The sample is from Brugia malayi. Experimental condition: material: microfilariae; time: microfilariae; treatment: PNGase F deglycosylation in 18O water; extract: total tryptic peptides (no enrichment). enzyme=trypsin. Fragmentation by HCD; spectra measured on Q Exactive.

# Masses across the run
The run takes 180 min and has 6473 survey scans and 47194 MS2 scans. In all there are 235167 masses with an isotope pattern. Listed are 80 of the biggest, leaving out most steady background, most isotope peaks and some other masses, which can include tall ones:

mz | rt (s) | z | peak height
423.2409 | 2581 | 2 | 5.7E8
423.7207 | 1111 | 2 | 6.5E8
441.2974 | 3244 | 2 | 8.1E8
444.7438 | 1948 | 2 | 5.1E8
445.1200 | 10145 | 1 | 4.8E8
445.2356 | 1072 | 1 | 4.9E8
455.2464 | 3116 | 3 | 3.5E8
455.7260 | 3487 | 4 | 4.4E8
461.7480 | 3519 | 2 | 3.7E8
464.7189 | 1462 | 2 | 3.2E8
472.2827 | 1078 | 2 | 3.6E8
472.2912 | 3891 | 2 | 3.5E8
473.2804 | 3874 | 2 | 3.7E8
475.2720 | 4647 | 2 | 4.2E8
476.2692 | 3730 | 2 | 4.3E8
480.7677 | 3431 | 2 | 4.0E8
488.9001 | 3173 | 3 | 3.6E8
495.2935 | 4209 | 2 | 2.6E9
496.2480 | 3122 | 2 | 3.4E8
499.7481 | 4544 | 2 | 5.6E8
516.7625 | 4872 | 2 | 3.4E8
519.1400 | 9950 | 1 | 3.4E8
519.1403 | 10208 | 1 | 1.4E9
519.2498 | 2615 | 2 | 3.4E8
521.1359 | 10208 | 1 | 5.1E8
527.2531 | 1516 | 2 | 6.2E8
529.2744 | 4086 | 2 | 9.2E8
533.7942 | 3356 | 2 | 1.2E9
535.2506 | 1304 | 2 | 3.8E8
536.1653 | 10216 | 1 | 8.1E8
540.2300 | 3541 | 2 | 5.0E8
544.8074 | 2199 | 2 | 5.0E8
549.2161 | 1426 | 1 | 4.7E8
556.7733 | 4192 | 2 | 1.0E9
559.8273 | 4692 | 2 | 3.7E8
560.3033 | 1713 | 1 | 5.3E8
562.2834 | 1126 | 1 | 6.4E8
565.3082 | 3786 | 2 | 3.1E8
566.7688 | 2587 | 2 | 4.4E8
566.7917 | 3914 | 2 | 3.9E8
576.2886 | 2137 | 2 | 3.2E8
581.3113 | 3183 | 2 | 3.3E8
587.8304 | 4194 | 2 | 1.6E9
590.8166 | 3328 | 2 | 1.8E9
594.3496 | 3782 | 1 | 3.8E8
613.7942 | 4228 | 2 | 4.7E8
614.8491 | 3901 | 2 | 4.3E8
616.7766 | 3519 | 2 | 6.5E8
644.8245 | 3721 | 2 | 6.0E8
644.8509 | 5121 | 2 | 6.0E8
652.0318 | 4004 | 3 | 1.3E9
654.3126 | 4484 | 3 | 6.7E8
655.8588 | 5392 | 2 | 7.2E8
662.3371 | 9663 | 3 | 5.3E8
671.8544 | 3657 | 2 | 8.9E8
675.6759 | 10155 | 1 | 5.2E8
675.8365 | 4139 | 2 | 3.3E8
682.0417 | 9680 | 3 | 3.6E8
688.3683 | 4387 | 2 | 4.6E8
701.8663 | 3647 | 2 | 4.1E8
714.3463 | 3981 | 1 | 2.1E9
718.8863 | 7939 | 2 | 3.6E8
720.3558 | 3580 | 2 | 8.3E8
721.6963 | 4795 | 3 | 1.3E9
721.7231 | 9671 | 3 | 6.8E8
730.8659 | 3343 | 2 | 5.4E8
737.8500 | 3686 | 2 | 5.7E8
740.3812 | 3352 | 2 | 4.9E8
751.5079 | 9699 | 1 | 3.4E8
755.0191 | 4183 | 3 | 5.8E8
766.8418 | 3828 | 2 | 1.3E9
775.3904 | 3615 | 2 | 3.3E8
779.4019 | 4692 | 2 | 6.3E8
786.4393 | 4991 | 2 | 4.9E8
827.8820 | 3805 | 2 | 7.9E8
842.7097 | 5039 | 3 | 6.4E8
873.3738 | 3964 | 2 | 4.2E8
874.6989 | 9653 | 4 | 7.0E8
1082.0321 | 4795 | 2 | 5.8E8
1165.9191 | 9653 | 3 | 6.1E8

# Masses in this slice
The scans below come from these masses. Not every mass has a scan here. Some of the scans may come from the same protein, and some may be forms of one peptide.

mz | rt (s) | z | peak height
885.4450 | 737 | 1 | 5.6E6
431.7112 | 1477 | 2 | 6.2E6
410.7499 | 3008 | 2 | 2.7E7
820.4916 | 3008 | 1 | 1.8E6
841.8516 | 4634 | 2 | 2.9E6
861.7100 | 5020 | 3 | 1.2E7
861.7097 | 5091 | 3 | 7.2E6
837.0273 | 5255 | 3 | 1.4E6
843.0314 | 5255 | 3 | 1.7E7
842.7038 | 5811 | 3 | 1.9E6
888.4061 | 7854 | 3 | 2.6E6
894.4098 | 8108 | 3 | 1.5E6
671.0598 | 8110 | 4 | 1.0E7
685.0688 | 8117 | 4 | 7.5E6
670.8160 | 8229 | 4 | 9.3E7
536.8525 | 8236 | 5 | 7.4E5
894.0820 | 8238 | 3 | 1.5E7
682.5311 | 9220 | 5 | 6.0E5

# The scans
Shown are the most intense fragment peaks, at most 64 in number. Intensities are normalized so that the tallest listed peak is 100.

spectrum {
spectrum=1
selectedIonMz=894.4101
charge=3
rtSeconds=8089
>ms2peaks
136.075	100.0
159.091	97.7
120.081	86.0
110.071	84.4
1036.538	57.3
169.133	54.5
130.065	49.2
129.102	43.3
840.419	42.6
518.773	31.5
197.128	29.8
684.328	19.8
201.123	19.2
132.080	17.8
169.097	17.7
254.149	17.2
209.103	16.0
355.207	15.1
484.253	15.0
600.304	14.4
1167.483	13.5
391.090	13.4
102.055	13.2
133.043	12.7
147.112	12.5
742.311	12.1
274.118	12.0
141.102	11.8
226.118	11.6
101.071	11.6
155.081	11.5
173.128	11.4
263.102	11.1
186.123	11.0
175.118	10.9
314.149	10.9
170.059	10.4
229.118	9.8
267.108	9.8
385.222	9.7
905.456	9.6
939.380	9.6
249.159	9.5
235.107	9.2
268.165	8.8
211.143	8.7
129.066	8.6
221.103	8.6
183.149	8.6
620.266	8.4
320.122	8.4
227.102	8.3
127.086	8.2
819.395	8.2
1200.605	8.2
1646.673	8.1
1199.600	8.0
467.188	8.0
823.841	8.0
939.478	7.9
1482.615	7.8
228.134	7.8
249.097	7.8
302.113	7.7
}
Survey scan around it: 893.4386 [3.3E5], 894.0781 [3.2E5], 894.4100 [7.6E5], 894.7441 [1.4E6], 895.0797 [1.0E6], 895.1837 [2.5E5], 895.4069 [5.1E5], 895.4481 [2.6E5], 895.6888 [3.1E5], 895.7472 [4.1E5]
Interpretation: KN[Deamidated]NFDGFDLDWEYPVGVAEEHAK
Certainty: uncertain, 60%
Alternative assignments: KNN[Deamidated]FDGFDLDWEYPVGVAEEHAK (outside chance, 35%)
Interpreted peaks, assuming the first: E immonium (102.055), H immonium (110.071), F immonium (120.081), y1-H2O (129.102), Y immonium (136.075), y1 (147.112), W immonium (159.091), internal PV-CO (169.133), internal PV (197.128), y2-NH3 (201.123), internal HA (209.103), b2-H2O (226.118), b2-NH3 (227.102), internal GVA (228.134), internal DL (229.118), internal FD-CO (235.107), internal EH-H2O (249.097), internal PVG (254.149), internal FD (263.102), internal EH (267.108), internal DW-CO (274.118), internal DW (302.113), internal FDG (320.122), y3 (355.207), internal FDGF (467.188), y4 (484.253), y10++ (518.773), y11++ (600.304), b5 (620.266), y6 (684.328), y8 (840.419), b8 (939.380), y9 (939.478), y10 (1036.538), b10 (1167.483), y11 (1199.600), y11 iso1 (1200.605), b12 (1482.615)

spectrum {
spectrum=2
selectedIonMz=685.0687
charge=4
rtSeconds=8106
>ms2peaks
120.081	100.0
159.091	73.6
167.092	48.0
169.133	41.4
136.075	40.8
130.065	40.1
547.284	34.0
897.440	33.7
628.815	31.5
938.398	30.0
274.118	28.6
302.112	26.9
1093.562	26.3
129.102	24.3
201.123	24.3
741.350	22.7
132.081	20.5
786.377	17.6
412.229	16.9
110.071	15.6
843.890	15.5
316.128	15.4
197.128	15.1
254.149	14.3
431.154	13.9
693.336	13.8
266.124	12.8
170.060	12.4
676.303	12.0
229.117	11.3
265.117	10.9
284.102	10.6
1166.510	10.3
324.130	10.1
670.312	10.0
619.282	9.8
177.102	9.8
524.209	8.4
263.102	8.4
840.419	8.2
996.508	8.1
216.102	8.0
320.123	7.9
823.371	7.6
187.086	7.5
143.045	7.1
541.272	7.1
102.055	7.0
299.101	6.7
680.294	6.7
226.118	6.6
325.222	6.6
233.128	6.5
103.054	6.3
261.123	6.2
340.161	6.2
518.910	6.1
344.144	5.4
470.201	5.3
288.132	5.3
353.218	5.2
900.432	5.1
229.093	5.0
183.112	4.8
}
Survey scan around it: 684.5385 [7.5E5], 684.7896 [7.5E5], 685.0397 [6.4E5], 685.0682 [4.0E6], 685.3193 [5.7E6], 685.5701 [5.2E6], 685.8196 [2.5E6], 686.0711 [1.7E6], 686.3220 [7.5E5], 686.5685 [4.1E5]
Interpretation: KNNFDGFDLDWEYPVGVAEEH[Carbamidomethyl]AK
Certainty: favoured, 70%
Alternative assignments: -
Interpreted peaks: E immonium (102.055), H immonium (110.071), F immonium (120.081), y1-H2O (129.102), Y immonium (136.075), W immonium (159.091), internal PV-CO (169.133), internal PV (197.128), y2-NH3 (201.123), b2-NH3 (226.118), internal NN (229.093), internal DL (229.117), internal YP-CO (233.128), internal PVG (254.149), internal YP (261.123), internal FD (263.102), internal H[Carbamidomethyl]A (266.124), internal DW-CO (274.118), internal WE-CO (288.132), internal DW (302.112), internal WE (316.128), internal FDG (320.123), internal EH[Carbamidomethyl] (324.130), b3-NH3 (340.161), internal DLD (344.144), internal PVGV (353.218), y3 (412.229), internal DWE (431.154), internal AEEH[Carbamidomethyl] (524.209), y4 (541.272), y10++ (547.284), b5 (619.282), y11++ (628.815), y5 (670.312), b6 (676.303), y12++ (693.336), y6 (741.350), y13++ (786.377), b7 (823.371), y7 (840.419), y14++ (843.890), y8 (897.440), y15++ (900.432), b8 (938.398), y9 (996.508), y10 (1093.562), b10 (1166.510)

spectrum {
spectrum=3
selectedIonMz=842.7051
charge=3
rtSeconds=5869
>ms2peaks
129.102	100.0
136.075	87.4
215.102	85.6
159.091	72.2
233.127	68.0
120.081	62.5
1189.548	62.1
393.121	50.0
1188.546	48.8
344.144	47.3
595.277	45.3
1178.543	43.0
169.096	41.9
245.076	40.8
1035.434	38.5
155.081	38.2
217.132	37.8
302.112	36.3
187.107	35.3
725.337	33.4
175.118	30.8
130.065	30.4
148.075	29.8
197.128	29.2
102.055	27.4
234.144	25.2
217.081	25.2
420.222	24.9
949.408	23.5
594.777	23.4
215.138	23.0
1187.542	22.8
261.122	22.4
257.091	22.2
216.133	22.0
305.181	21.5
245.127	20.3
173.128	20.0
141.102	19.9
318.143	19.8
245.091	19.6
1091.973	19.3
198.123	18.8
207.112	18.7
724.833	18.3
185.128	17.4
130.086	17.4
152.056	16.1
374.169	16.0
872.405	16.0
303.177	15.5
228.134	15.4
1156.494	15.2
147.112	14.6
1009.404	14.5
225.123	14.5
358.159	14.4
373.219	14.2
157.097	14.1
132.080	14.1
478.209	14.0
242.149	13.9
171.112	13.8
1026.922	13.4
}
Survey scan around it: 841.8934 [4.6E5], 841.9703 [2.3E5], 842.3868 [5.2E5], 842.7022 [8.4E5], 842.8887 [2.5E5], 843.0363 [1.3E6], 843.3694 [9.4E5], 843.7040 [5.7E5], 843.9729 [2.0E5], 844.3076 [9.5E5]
Interpretation: VDELGDSKPFEWNDEDTEWSK
Certainty: probable, 90%
Alternative assignments: -
Interpreted peaks: E immonium (102.055), F immonium (120.081), y1-H2O (129.102), y1-NH3 (130.086), y1 (147.112), W immonium (159.091), a2 (187.107), b2 (215.102), y2-H2O (216.133), y2 (234.144), b3 (344.144), internal DEL (358.159), internal KPF (373.219), y6-H2O++ (374.169), y3 (420.222), y15++ (949.408), y8 (1009.404), y17-NH3++ (1026.922), y17++ (1035.434), y18++ (1091.973), y19++ (1156.494)

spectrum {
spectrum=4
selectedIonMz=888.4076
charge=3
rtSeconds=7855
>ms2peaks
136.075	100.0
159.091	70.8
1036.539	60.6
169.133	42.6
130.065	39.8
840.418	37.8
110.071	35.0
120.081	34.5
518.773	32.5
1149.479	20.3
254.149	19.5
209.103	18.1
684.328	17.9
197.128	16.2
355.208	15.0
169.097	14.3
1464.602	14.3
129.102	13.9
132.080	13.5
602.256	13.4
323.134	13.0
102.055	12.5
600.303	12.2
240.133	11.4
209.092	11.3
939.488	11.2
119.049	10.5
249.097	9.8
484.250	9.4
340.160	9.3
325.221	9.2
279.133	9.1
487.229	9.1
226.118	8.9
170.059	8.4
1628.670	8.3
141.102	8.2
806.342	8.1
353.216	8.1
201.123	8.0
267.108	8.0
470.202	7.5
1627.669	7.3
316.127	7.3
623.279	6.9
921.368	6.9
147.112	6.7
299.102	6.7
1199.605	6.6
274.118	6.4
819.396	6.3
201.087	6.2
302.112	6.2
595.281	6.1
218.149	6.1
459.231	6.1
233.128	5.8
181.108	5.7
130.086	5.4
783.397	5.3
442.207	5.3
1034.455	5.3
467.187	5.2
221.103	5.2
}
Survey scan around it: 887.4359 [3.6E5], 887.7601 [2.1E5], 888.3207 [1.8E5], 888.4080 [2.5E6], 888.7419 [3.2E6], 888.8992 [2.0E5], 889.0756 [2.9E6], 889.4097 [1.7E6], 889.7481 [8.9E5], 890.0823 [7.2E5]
Interpretation: KN[Ammonia-loss]NFDGFDLDWEYPVGVAEEHAK
Certainty: favoured, 65%
Alternative assignments: KNN[Ammonia-loss]FDGFDLDWEYPVGVAEEHAK (outside chance, 10%)
Interpreted peaks, assuming the first: E immonium (102.055), H immonium (110.071), F immonium (120.081), y1-H2O (129.102), y1-NH3 (130.086), Y immonium (136.075), y1 (147.112), W immonium (159.091), internal PV-CO (169.133), internal HA-CO (181.108), internal PV (197.128), internal AE (201.087), y2-NH3 (201.123), b2-NH3 (209.092), internal HA (209.103), y2 (218.149), b2 (226.118), internal EH-H2O (249.097), internal PVG (254.149), internal EH (267.108), internal DW-CO (274.118), internal DW (302.112), internal WE (316.127), b3-NH3 (323.134), b3 (340.160), internal PVGV (353.216), y3 (355.208), a4 (459.231), internal FDGF (467.187), b4-NH3 (470.202), y4 (484.250), b4 (487.229), y10++ (518.773), y5-H2O (595.281), y11++ (600.303), b5 (602.256), y6 (684.328), y7 (783.397), b7 (806.342), y8 (840.418), b8 (921.368), y9 (939.488), b9 (1034.455), y10 (1036.539), b10 (1149.479), y11 (1199.605), b12 (1464.602), b13 (1627.669), b13 iso1 (1628.670)

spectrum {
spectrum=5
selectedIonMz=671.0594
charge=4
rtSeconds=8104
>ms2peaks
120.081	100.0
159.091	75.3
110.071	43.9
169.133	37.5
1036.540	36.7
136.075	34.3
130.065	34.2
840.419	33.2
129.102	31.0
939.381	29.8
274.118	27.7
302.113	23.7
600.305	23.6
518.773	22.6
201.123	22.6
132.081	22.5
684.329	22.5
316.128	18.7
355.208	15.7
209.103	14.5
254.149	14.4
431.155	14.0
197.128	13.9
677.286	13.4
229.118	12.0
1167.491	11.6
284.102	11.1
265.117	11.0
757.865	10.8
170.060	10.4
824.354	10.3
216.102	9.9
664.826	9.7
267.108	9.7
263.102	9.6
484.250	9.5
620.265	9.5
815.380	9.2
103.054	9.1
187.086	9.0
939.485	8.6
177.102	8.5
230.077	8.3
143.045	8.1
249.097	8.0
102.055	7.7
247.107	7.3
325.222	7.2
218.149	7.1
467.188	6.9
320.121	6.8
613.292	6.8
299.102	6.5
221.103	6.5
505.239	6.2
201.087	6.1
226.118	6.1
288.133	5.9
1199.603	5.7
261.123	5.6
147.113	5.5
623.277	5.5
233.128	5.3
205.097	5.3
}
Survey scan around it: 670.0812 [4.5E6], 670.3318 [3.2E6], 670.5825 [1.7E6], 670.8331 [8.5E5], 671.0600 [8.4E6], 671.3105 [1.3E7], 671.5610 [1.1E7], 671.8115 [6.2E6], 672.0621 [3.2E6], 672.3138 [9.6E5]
Interpretation: KNN[Deamidated]FDGFDLDWEYPVGVAEEHAK
Certainty: favoured, 65%
Alternative assignments: KN[Deamidated]NFDGFDLDWEYPVGVAEEHAK (outside chance, 35%)
Interpreted peaks, assuming the first: E immonium (102.055), H immonium (110.071), F immonium (120.081), y1-H2O (129.102), Y immonium (136.075), y1 (147.113), W immonium (159.091), internal PV-CO (169.133), internal GF-CO (177.102), internal PV (197.128), internal AE (201.087), y2-NH3 (201.123), internal GF (205.097), internal HA (209.103), y2 (218.149), b2-NH3 (226.118), internal DL (229.118), internal NN[Deamidated] (230.077), internal YP-CO (233.128), internal EH-H2O (249.097), internal PVG (254.149), internal YP (261.123), internal N[Deamidated]F (263.102), internal EH (267.108), internal DW-CO (274.118), internal WE-CO (288.133), internal DW (302.113), internal WE (316.128), internal FDG (320.121), y3 (355.208), internal DWE (431.155), internal FDGF (467.188), y4 (484.250), b4 (505.239), y10++ (518.773), y11++ (600.305), y5 (613.292), b5 (620.265), y12++ (664.826), b6 (677.286), y6 (684.329), y13++ (757.865), y14++ (815.380), b7 (824.354), y8 (840.419), b8 (939.381), y9 (939.485), y10 (1036.540), b10 (1167.491), y11 (1199.603)

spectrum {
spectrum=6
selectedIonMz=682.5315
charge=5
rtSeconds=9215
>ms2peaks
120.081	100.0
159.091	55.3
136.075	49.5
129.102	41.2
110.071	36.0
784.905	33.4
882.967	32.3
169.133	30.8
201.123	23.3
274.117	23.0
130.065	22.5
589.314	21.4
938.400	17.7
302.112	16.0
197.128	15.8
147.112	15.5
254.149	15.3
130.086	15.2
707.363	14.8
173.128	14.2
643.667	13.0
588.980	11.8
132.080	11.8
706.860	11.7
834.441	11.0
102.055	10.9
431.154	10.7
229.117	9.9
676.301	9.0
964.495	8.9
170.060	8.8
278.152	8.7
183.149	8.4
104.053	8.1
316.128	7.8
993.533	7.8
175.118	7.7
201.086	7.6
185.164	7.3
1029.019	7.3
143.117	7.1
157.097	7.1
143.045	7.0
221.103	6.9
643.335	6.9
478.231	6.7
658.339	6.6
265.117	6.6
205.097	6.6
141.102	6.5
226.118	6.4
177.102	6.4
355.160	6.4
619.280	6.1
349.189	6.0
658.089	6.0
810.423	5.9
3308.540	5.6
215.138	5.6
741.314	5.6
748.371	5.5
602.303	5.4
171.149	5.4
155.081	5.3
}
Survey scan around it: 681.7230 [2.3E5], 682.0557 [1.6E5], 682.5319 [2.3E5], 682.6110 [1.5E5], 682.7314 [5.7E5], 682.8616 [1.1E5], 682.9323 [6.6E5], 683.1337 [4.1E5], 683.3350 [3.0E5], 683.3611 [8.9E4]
Interpretation: KNNFDGFDLDWEYPVGVAEEH[Carbamidomethyl]AKLVEAMK
Certainty: uncertain, 45%
Alternative assignments: KNNFDGFDLDWEYPVGVAEEHAK[Carbamidomethyl]LVEAMK (outside chance, 20%)
Interpreted peaks, assuming the first: E immonium (102.055), M immonium (104.053), H immonium (110.071), F immonium (120.081), y1-H2O (129.102), y1-NH3 (130.086), Y immonium (136.075), y1 (147.112), internal VG (157.097), W immonium (159.091), internal PV-CO (169.133), internal GF-CO (177.102), internal PV (197.128), internal AE (201.086), internal DL-CO (201.123), internal GF (205.097), b2-NH3 (226.118), internal DL (229.117), internal PVG (254.149), internal DW-CO (274.117), y2 (278.152), internal DW (302.112), internal WE (316.128), y3 (349.189), internal DWE (431.154), y4 (478.231), y16+++ (588.980), y16+++ iso1 (589.314), b5 (619.280), y17+++ (643.335), y17+++ iso1 (643.667), b6 (676.301), y12++ (706.860), y12++ iso1 (707.363), b12++ (741.314), y19+++ (748.371), y14++ (784.905), y15++ (834.441), y16++ (882.967), b8 (938.400), y17++ (964.495), y18++ (1029.019)

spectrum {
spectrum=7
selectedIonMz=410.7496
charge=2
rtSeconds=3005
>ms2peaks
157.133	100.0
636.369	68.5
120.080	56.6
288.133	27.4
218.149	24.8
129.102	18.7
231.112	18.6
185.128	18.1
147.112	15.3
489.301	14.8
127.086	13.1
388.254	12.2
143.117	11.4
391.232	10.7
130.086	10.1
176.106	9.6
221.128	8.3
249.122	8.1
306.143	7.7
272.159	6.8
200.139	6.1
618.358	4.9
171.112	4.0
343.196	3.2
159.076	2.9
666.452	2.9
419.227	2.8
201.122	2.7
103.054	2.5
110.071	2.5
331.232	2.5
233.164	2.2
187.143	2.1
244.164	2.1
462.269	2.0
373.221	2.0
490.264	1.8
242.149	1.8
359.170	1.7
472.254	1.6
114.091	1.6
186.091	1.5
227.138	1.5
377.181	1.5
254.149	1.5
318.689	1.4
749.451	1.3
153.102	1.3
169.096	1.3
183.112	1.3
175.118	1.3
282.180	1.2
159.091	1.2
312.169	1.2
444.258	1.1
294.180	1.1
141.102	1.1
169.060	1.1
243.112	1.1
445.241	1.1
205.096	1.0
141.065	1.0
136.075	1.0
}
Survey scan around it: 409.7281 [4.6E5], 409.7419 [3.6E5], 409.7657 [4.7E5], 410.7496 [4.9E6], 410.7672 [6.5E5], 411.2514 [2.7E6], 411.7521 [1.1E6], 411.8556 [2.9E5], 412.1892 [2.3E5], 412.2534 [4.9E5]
Interpretation: AIFTGIAK
Certainty: secure, 99%
Alternative assignments: -
Interpreted peaks: F immonium (120.080), y1-H2O (129.102), y1-NH3 (130.086), internal TG-H2O (141.065), internal GI-CO (143.117), y1 (147.112), a2 (157.133), internal TG (159.076), internal GI (171.112), b2 (185.128), y2-H2O (200.139), y2-NH3 (201.122), y2 (218.149), internal FT-CO (221.128), internal FT-H2O (231.112), internal GIA (242.149), internal FT (249.122), internal TGI-H2O (254.149), internal TGI (272.159), internal FTG-H2O (288.133), internal FTG (306.143), y6++ (318.689), y3 (331.232), internal TGIA (343.196), y4 (388.254), internal IFTG (419.227), a5 (462.269), b5-H2O (472.254), y5 (489.301), b5 (490.264), y6-H2O (618.358), y6 (636.369), y7 (749.451)

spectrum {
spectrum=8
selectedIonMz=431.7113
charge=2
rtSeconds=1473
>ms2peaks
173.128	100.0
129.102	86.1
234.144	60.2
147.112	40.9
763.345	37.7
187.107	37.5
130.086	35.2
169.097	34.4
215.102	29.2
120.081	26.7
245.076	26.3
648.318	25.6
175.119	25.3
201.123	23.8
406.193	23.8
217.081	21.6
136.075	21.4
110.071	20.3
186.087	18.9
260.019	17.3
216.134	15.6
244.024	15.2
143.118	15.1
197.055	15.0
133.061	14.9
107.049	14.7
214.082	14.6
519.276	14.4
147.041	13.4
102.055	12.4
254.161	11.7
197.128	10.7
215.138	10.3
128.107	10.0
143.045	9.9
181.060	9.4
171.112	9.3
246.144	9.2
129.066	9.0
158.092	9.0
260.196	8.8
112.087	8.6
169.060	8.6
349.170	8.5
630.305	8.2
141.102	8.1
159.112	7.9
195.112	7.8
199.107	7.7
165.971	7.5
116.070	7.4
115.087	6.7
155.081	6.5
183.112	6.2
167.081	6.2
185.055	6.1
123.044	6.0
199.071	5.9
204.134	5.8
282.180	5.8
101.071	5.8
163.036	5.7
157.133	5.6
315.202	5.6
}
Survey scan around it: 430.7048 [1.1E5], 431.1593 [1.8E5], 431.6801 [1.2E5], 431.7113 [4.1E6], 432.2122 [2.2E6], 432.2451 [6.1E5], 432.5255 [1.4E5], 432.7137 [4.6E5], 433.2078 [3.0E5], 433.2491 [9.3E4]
Compared with scan 3, the neutral mass is about 1663.69 Da lighter. The peaks in common include scan 3's b2, y1 and y2.
Interpretation: VDELGDSK
Certainty: secure, 99%
Alternative assignments: -
Interpreted peaks: E immonium (102.055), y1-H2O (129.102), y1-NH3 (130.086), y1 (147.112), a2 (187.107), b2 (215.102), y2-H2O (216.134), y2 (234.144), y3 (349.170), y4 (406.193), y5 (519.276), y6-H2O (630.305), y6 (648.318), y7 (763.345)

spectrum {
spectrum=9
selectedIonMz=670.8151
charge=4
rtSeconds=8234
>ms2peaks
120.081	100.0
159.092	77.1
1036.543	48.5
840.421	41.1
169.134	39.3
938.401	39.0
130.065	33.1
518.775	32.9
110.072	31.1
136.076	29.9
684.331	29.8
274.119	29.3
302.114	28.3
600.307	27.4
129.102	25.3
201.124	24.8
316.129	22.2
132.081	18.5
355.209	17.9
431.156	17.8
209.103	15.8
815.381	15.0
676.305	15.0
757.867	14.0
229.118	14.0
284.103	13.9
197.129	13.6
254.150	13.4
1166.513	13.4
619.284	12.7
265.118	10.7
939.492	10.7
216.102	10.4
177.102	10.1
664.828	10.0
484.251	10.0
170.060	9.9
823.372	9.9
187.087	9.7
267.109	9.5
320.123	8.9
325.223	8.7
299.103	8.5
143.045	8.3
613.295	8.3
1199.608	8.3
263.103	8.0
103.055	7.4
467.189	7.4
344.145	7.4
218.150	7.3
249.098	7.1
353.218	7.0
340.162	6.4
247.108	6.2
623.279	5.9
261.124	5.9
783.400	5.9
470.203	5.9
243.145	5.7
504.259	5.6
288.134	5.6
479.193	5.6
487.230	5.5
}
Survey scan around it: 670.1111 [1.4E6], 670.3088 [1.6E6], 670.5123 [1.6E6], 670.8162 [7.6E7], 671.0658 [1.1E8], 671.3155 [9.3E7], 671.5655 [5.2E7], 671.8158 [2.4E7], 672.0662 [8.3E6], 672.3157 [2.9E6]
Interpretation: KNNFDGFDLDWEYPVGVAEEHAK
Certainty: secure, 99%
Alternative assignments: -
Interpreted peaks: H immonium (110.072), F immonium (120.081), y1-H2O (129.102), Y immonium (136.076), W immonium (159.092), internal PV-CO (169.134), internal PV (197.129), y2-NH3 (201.124), internal HA (209.103), y2 (218.150), internal DL (229.118), b2 (243.145), internal EH-H2O (249.098), internal PVG (254.150), internal YP (261.124), internal FD (263.103), internal EH (267.109), internal DW-CO (274.119), internal WE-CO (288.134), internal DW (302.114), internal WE (316.129), internal FDG (320.123), b3-NH3 (340.162), internal DLD (344.145), internal PVGV (353.218), y3 (355.209), internal DWE (431.156), internal AEEH (467.189), internal WEY (479.193), y4 (484.251), b4-NH3 (487.230), b4 (504.259), y10++ (518.775), y11++ (600.307), y5 (613.295), b5 (619.284), y12++ (664.828), b6 (676.305), y6 (684.331), y13++ (757.867), y7 (783.400), y14++ (815.381), b7 (823.372), y8 (840.421), b8 (938.401), y9 (939.492), y10 (1036.543), b10 (1166.513), y11 (1199.608)

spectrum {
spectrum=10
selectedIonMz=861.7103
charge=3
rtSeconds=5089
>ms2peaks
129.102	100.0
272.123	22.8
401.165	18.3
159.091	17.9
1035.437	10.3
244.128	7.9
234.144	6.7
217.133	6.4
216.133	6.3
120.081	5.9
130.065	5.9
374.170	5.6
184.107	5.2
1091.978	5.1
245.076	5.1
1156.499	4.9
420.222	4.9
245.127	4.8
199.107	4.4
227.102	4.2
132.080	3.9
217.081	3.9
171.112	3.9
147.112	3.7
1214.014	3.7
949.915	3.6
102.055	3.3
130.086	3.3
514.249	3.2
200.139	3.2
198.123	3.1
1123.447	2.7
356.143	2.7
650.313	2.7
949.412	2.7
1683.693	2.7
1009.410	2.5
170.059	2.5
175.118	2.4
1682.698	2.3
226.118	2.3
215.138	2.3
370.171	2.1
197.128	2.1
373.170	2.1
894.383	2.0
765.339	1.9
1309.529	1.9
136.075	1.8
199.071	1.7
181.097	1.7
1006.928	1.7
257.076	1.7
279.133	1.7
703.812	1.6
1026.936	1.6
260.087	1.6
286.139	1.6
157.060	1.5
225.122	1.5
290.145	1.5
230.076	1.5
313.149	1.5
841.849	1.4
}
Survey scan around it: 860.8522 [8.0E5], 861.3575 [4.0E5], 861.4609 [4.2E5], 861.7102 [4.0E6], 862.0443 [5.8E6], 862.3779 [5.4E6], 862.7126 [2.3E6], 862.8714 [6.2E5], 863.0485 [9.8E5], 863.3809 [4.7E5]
Compared with scan 3, the neutral mass is about 57.02 Da heavier. The peaks in common include that scan's y1, y2, y3, y8, y15++, y17++, y18++ and y19++. Shifted by that mass: that scan's b2 to 272.123, b3 to 401.165.
Interpretation: [Carbamidomethyl]-VDELGDSKPFEWNDEDTEWSK
Certainty: probable, 85%
Alternative assignments: -
Interpreted peaks: E immonium (102.055), F immonium (120.081), a1 (129.102), y1-NH3 (130.086), y1 (147.112), W immonium (159.091), internal LG (171.112), internal DT-H2O (199.071), y2-H2O (216.133), internal DT (217.081), internal PF-CO (217.133), internal ND (230.076), y2 (234.144), a2 (244.128), internal DE (245.076), internal PF (245.127), internal GDS (260.087), b2 (272.123), internal LGD (286.139), a3 (373.170), y6-H2O++ (374.170), b3 (401.165), y3 (420.222), b4 (514.249), y5 (650.313), y6 (765.339), y13++ (841.849), y7 (894.383), y15++ (949.412), y15++ iso1 (949.915), y16++ (1006.928), y8 (1009.410), y17++ (1035.437), y18++ (1091.978), y9 (1123.447), y19++ (1156.499), y20++ (1214.014), y10 (1309.529), y13 (1682.698), y13 iso1 (1683.693)

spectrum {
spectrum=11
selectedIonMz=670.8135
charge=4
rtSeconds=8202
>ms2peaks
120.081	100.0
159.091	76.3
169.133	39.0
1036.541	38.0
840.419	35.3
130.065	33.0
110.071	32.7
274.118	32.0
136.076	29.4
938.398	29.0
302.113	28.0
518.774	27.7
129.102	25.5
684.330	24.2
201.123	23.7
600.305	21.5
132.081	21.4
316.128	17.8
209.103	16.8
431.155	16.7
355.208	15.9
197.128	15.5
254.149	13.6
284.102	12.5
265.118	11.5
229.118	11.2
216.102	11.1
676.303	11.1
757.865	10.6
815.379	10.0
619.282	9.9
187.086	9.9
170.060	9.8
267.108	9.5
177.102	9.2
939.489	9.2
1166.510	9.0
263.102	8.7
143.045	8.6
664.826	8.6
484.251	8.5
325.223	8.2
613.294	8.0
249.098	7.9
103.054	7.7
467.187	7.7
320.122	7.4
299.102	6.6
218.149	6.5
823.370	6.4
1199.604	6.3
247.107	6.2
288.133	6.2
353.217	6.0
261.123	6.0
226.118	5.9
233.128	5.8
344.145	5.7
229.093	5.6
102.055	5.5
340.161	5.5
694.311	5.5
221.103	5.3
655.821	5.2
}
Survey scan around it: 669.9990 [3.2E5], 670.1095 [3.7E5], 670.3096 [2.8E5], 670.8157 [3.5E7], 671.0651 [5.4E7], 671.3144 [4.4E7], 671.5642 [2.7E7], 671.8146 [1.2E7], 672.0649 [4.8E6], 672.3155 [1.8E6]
The same precursor as scan 9. Shared peaks include scan 9's y9, y10, y10++, y11, y11++, y12++, y13++ and y14++.
Interpretation: KNNFDGFDLDWEYPVGVAEEHAK
Certainty: secure, 99%
Alternative assignments: -
Interpreted peaks: E immonium (102.055), H immonium (110.071), F immonium (120.081), y1-H2O (129.102), Y immonium (136.076), W immonium (159.091), internal PV-CO (169.133), internal PV (197.128), y2-NH3 (201.123), internal HA (209.103), y2 (218.149), b2-NH3 (226.118), internal NN (229.093), internal DL (229.118), internal YP-CO (233.128), internal EH-H2O (249.098), internal PVG (254.149), internal YP (261.123), internal FD (263.102), internal EH (267.108), internal DW-CO (274.118), internal WE-CO (288.133), internal DW (302.113), internal WE (316.128), internal FDG (320.122), b3-NH3 (340.161), internal DLD (344.145), internal PVGV (353.217), y3 (355.208), internal DWE (431.155), internal AEEH (467.187), y4 (484.251), y10++ (518.774), y11++ (600.305), y5 (613.294), b5 (619.282), y12-H2O++ (655.821), y12++ (664.826), b6 (676.303), y6 (684.330), y13++ (757.865), y14++ (815.379), b7 (823.370), y8 (840.419), b8 (938.398), y9 (939.489), y10 (1036.541), b10 (1166.510), y11 (1199.604)

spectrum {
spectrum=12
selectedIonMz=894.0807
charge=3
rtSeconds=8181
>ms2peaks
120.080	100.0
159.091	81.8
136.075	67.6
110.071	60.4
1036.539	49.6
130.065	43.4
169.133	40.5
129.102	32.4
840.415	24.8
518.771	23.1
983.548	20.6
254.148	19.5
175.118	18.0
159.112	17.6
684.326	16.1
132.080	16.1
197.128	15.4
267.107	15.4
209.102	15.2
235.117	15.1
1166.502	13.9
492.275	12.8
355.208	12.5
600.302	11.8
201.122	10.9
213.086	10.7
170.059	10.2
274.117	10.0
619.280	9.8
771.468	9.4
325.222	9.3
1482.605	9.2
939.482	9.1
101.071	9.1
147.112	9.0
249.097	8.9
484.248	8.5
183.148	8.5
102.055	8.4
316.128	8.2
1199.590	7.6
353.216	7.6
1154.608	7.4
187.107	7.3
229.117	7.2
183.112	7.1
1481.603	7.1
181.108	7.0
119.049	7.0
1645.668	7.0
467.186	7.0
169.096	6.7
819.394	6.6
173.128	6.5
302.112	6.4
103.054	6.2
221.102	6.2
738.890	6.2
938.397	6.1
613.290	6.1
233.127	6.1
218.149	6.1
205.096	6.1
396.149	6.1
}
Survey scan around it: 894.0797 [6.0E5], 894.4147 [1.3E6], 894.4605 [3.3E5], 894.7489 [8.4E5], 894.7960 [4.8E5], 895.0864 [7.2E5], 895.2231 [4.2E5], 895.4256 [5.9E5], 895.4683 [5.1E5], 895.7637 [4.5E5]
The same neutral mass as scan 11, in a different charge state and at about the same time. Shared peaks include scan 11's y5, y6, y8, y9, y10, y10++, y11 and y11++.
Interpretation: KNNFDGFDLDWEYPVGVAEEHAK
Certainty: secure, 99%
Alternative assignments: -
Interpreted peaks: E immonium (102.055), H immonium (110.071), F immonium (120.080), y1-H2O (129.102), Y immonium (136.075), y1 (147.112), W immonium (159.091), internal PV-CO (169.133), internal HA-CO (181.108), internal PV (197.128), y2-NH3 (201.122), internal GF (205.096), internal HA (209.102), y2 (218.149), internal DL (229.117), internal EH-H2O (249.097), internal PVG (254.148), internal EH (267.107), internal DW-CO (274.117), internal DW (302.112), internal WE (316.128), internal PVGV (353.216), y3 (355.208), internal EEH (396.149), internal FDGF (467.186), y4 (484.248), y10++ (518.771), y11++ (600.302), y5 (613.290), b5 (619.280), y6 (684.326), y8 (840.415), b8 (938.397), y9 (939.482), y10 (1036.539), b10 (1166.502), y11 (1199.590)

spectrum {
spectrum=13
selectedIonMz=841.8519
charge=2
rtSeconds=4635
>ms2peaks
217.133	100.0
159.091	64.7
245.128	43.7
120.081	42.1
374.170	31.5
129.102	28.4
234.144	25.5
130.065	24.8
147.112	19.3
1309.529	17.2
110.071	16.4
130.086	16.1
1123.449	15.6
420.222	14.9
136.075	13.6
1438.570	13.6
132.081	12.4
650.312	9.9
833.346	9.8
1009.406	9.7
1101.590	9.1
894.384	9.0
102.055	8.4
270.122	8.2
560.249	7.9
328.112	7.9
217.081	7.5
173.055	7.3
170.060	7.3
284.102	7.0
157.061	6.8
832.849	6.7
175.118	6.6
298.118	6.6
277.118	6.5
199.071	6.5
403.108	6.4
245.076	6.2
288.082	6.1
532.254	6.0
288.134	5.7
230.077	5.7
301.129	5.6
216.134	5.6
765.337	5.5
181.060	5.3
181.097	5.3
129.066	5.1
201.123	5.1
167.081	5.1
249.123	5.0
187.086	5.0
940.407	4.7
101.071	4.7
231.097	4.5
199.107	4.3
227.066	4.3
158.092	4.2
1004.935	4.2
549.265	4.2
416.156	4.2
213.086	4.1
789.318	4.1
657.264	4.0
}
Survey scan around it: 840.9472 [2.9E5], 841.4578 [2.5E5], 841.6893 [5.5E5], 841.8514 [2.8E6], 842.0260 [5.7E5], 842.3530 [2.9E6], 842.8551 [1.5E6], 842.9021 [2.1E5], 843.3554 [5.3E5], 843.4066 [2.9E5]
Against scan 3, this peptide measures about 843.40 Da lighter. The peaks in common include that scan's y1, y2, y3 and y8.
Interpretation: PFEWNDEDTEWSK
Certainty: secure, 99%
Alternative assignments: -
Interpreted peaks: E immonium (102.055), F immonium (120.081), y1-H2O (129.102), y1-NH3 (130.086), y1 (147.112), W immonium (159.091), internal DT-H2O (199.071), internal TE-H2O (213.086), y2-H2O (216.134), internal DT (217.081), a2 (217.133), internal DE-H2O (227.066), internal ND (230.077), internal TE (231.097), y2 (234.144), internal DE (245.076), b2 (245.128), internal FE-CO (249.123), internal FE (277.118), internal WN (301.129), b3 (374.170), internal WND (416.156), y3 (420.222), a4 (532.254), y4 (549.265), b4 (560.249), y5 (650.312), b5-NH3 (657.264), y6 (765.337), b6 (789.318), precursor-H2O++ (832.849), precursor-H2O++ iso1 (833.346), y7 (894.384), y8 (1009.406), y9 (1123.449), y10 (1309.529), y11 (1438.570)

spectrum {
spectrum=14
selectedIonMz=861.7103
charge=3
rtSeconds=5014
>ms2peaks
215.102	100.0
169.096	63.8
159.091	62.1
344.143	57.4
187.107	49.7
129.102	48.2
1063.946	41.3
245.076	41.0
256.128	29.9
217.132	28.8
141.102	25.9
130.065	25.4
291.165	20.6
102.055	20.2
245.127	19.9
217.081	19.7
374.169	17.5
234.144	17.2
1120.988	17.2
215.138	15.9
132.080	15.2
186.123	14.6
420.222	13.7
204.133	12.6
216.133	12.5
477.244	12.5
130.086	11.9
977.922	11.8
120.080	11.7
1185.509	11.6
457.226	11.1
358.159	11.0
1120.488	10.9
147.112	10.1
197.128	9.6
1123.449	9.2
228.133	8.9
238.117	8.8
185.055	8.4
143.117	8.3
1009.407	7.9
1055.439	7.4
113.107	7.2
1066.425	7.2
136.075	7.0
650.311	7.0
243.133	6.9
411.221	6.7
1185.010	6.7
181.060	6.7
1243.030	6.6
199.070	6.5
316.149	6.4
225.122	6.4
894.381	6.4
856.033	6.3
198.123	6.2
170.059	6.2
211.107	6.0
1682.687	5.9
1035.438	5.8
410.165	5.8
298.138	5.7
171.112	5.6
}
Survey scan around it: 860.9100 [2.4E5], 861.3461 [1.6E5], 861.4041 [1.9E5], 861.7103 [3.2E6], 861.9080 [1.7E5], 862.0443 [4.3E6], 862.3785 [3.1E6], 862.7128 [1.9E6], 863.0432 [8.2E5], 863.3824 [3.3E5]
Same precursor as scan 10. A modification may sit on another residue here, which would move the fragments between the two sites. Recurring here: that scan's y1, y2, y3, y5, y7, y8, y9 and y13.
Interpretation: VDELGDSK[Carbamidomethyl]PFEWNDEDTEWSK
Certainty: favoured, 70%
Alternative assignments: -
Interpreted peaks: E immonium (102.055), F immonium (120.080), y1-H2O (129.102), y1-NH3 (130.086), internal LG-CO (143.117), y1 (147.112), W immonium (159.091), internal LG (171.112), a2 (187.107), internal DT-H2O (199.070), b2 (215.102), internal EL-CO (215.138), y2-H2O (216.133), internal DT (217.081), internal PF-CO (217.132), internal EL-H2O (225.122), y2 (234.144), internal EL (243.133), internal DE (245.076), internal PF (245.127), a3 (316.149), b3 (344.143), internal DEL (358.159), y6-H2O++ (374.169), y3 (420.222), b4 (457.226), y5 (650.311), precursor-NH3+++ (856.033), y7 (894.381), y15++ (977.922), y8 (1009.407), y16++ (1035.438), y17-NH3++ (1055.439), y17++ (1063.946), y18++ (1120.488), y18++ iso1 (1120.988), y9 (1123.449), y19++ (1185.010), y19++ iso1 (1185.509), y13 (1682.687)

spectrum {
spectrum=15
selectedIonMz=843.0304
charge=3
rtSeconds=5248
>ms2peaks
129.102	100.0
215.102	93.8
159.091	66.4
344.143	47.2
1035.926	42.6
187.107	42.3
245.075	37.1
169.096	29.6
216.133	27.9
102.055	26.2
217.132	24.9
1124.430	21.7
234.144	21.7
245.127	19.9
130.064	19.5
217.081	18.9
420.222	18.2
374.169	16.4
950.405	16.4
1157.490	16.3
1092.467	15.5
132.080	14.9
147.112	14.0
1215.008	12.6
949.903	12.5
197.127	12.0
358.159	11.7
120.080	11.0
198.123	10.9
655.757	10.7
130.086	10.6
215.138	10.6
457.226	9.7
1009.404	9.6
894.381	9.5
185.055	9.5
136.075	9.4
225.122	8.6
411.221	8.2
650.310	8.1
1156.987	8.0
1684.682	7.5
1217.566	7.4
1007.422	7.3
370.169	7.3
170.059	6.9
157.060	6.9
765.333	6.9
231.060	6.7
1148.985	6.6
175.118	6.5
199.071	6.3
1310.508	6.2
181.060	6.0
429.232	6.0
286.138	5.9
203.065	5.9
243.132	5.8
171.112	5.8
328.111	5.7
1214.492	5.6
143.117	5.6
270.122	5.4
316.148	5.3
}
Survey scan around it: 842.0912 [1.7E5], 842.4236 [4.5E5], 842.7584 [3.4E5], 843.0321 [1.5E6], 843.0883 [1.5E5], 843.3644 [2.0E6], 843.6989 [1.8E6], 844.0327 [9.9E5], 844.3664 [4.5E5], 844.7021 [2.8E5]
Relative to scan 3, the neutral mass is about 0.98 Da heavier. Shared peaks include that scan's b2, b3, y1, y2, y3 and y8. Shifted by that mass, divided by the ion's charge: scan 3's y15++ to 949.903, y17++ to 1035.926, y18++ to 1092.467, y19++ to 1156.987.
Interpretation: VDELGDSKPFEWN[Deamidated]DEDTEWSK
Certainty: secure, 99%
Alternative assignments: -
Interpreted peaks: E immonium (102.055), F immonium (120.080), y1-H2O (129.102), y1-NH3 (130.086), internal LG-CO (143.117), y1 (147.112), W immonium (159.091), internal LG (171.112), internal DS-H2O (185.055), a2 (187.107), internal DT-H2O (199.071), internal DS (203.065), b2 (215.102), internal EL-CO (215.138), y2-H2O (216.133), internal DT (217.081), internal PF-CO (217.132), internal EL-H2O (225.122), internal N[Deamidated]D (231.060), y2 (234.144), internal EL (243.132), internal DE (245.075), internal PF (245.127), internal LGD (286.138), a3 (316.148), b3 (344.143), internal DEL (358.159), y6-H2O++ (374.169), y3 (420.222), a4 (429.232), b4 (457.226), y5 (650.310), y10++ (655.757), y6 (765.333), y7 (894.381), y15++ (949.903), y15++ iso1 (950.405), y16++ (1007.422), y8 (1009.404), y17++ (1035.926), y18++ (1092.467), y9 (1124.430), y19++ (1156.987), y19++ iso1 (1157.490), y20++ (1214.492), b11 (1217.566), y10 (1310.508)

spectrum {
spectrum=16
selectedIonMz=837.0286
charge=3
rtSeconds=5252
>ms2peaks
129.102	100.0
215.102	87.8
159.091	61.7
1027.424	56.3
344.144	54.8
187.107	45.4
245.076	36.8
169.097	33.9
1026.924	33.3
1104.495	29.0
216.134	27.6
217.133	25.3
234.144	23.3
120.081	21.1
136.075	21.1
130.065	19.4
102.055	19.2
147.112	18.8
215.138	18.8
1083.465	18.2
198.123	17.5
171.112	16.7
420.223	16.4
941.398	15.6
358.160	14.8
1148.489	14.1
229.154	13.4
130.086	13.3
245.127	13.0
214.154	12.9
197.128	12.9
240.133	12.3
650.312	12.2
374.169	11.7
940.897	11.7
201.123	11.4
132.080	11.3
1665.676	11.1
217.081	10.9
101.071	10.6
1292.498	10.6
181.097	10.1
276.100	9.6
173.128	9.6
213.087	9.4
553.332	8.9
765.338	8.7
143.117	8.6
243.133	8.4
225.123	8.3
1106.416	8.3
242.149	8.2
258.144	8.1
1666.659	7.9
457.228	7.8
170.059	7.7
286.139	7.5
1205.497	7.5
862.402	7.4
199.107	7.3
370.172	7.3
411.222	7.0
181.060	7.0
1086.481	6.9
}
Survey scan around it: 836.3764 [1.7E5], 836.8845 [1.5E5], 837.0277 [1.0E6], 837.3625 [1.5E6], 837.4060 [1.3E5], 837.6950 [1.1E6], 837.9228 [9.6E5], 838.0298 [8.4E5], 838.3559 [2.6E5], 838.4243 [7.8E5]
Against scan 3, the neutral mass is about 17.03 Da lighter. Shared peaks include scan 3's b2, b3, y1, y2 and y3. Moved by the same mass, divided by the ion's charge: scan 3's y15++ to 940.897, y17++ to 1026.924, y18++ to 1083.465.
Interpretation: VDELGDSKPFEWN[Ammonia-loss]DEDTEWSK
Certainty: favoured, 70%
Alternative assignments: -
Interpreted peaks: E immonium (102.055), F immonium (120.081), y1-H2O (129.102), y1-NH3 (130.086), internal LG-CO (143.117), y1 (147.112), W immonium (159.091), internal LG (171.112), a2 (187.107), b2 (215.102), internal EL-CO (215.138), y2-H2O (216.134), internal DT (217.081), internal PF-CO (217.133), internal EL-H2O (225.123), y2 (234.144), internal EL (243.133), internal DE (245.076), internal PF (245.127), internal LGD (286.139), b3 (344.144), internal DEL (358.160), y6-H2O++ (374.169), y3 (420.223), b4 (457.228), y5 (650.312), y6 (765.338), y15++ (940.897), y15++ iso1 (941.398), y17++ (1026.924), y17++ iso1 (1027.424), y18++ (1083.465), y9 (1106.416), y20++ (1205.497), y10 (1292.498), y13 (1665.676)

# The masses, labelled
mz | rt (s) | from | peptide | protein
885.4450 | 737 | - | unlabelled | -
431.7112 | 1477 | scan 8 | VDELGDSK | Endochitinase (P29030)
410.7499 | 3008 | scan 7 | AIFTGIAK | Endochitinase (P29030)
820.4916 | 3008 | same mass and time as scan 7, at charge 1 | AIFTGIAK | Endochitinase (P29030)
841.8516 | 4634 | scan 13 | PFEWNDEDTEWSK | Endochitinase (P29030)
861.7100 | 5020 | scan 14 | VDELGDSK[Carbamidomethyl]PFEWNDEDTEWSK (uncertain) | Endochitinase (P29030), if the peptide is right
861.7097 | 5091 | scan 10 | [Carbamidomethyl]-VDELGDSKPFEWNDEDTEWSK | Endochitinase (P29030)
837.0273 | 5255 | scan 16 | VDELGDSKPFEWN[Ammonia-loss]DEDTEWSK (uncertain) | Endochitinase (P29030), if the peptide is right
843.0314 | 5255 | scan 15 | VDELGDSKPFEWN[Deamidated]DEDTEWSK | Endochitinase (P29030)
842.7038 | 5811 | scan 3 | VDELGDSKPFEWNDEDTEWSK | Endochitinase (P29030)
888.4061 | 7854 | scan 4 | KN[Ammonia-loss]NFDGFDLDWEYPVGVAEEHAK (uncertain) | Endochitinase (P29030), if the peptide is right
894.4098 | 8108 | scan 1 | KN[Deamidated]NFDGFDLDWEYPVGVAEEHAK (site uncertain) | Endochitinase (P29030)
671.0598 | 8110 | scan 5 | KNN[Deamidated]FDGFDLDWEYPVGVAEEHAK (site uncertain) | Endochitinase (P29030)
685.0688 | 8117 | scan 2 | KNNFDGFDLDWEYPVGVAEEH[Carbamidomethyl]AK (uncertain) | Endochitinase (P29030), if the peptide is right
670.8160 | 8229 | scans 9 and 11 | KNNFDGFDLDWEYPVGVAEEHAK | Endochitinase (P29030)
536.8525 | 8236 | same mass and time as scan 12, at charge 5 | KNNFDGFDLDWEYPVGVAEEHAK | Endochitinase (P29030)
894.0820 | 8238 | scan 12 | KNNFDGFDLDWEYPVGVAEEHAK | Endochitinase (P29030)
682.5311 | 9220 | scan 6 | KNNFDGFDLDWEYPVGVAEEH[Carbamidomethyl]AKLVEAMK (only a guess) | Endochitinase (P29030), if the peptide is right

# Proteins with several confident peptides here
- Scans 1, 3, 5, 7, 8, 9, 10, 11, 12, 13 and 15: 5 peptides of Endochitinase (P29030). These scans cover residues 62-82, 112-119 and 137-159 of its 504 residues. Scans 2, 4, 6, 14 and 16 may belong here too.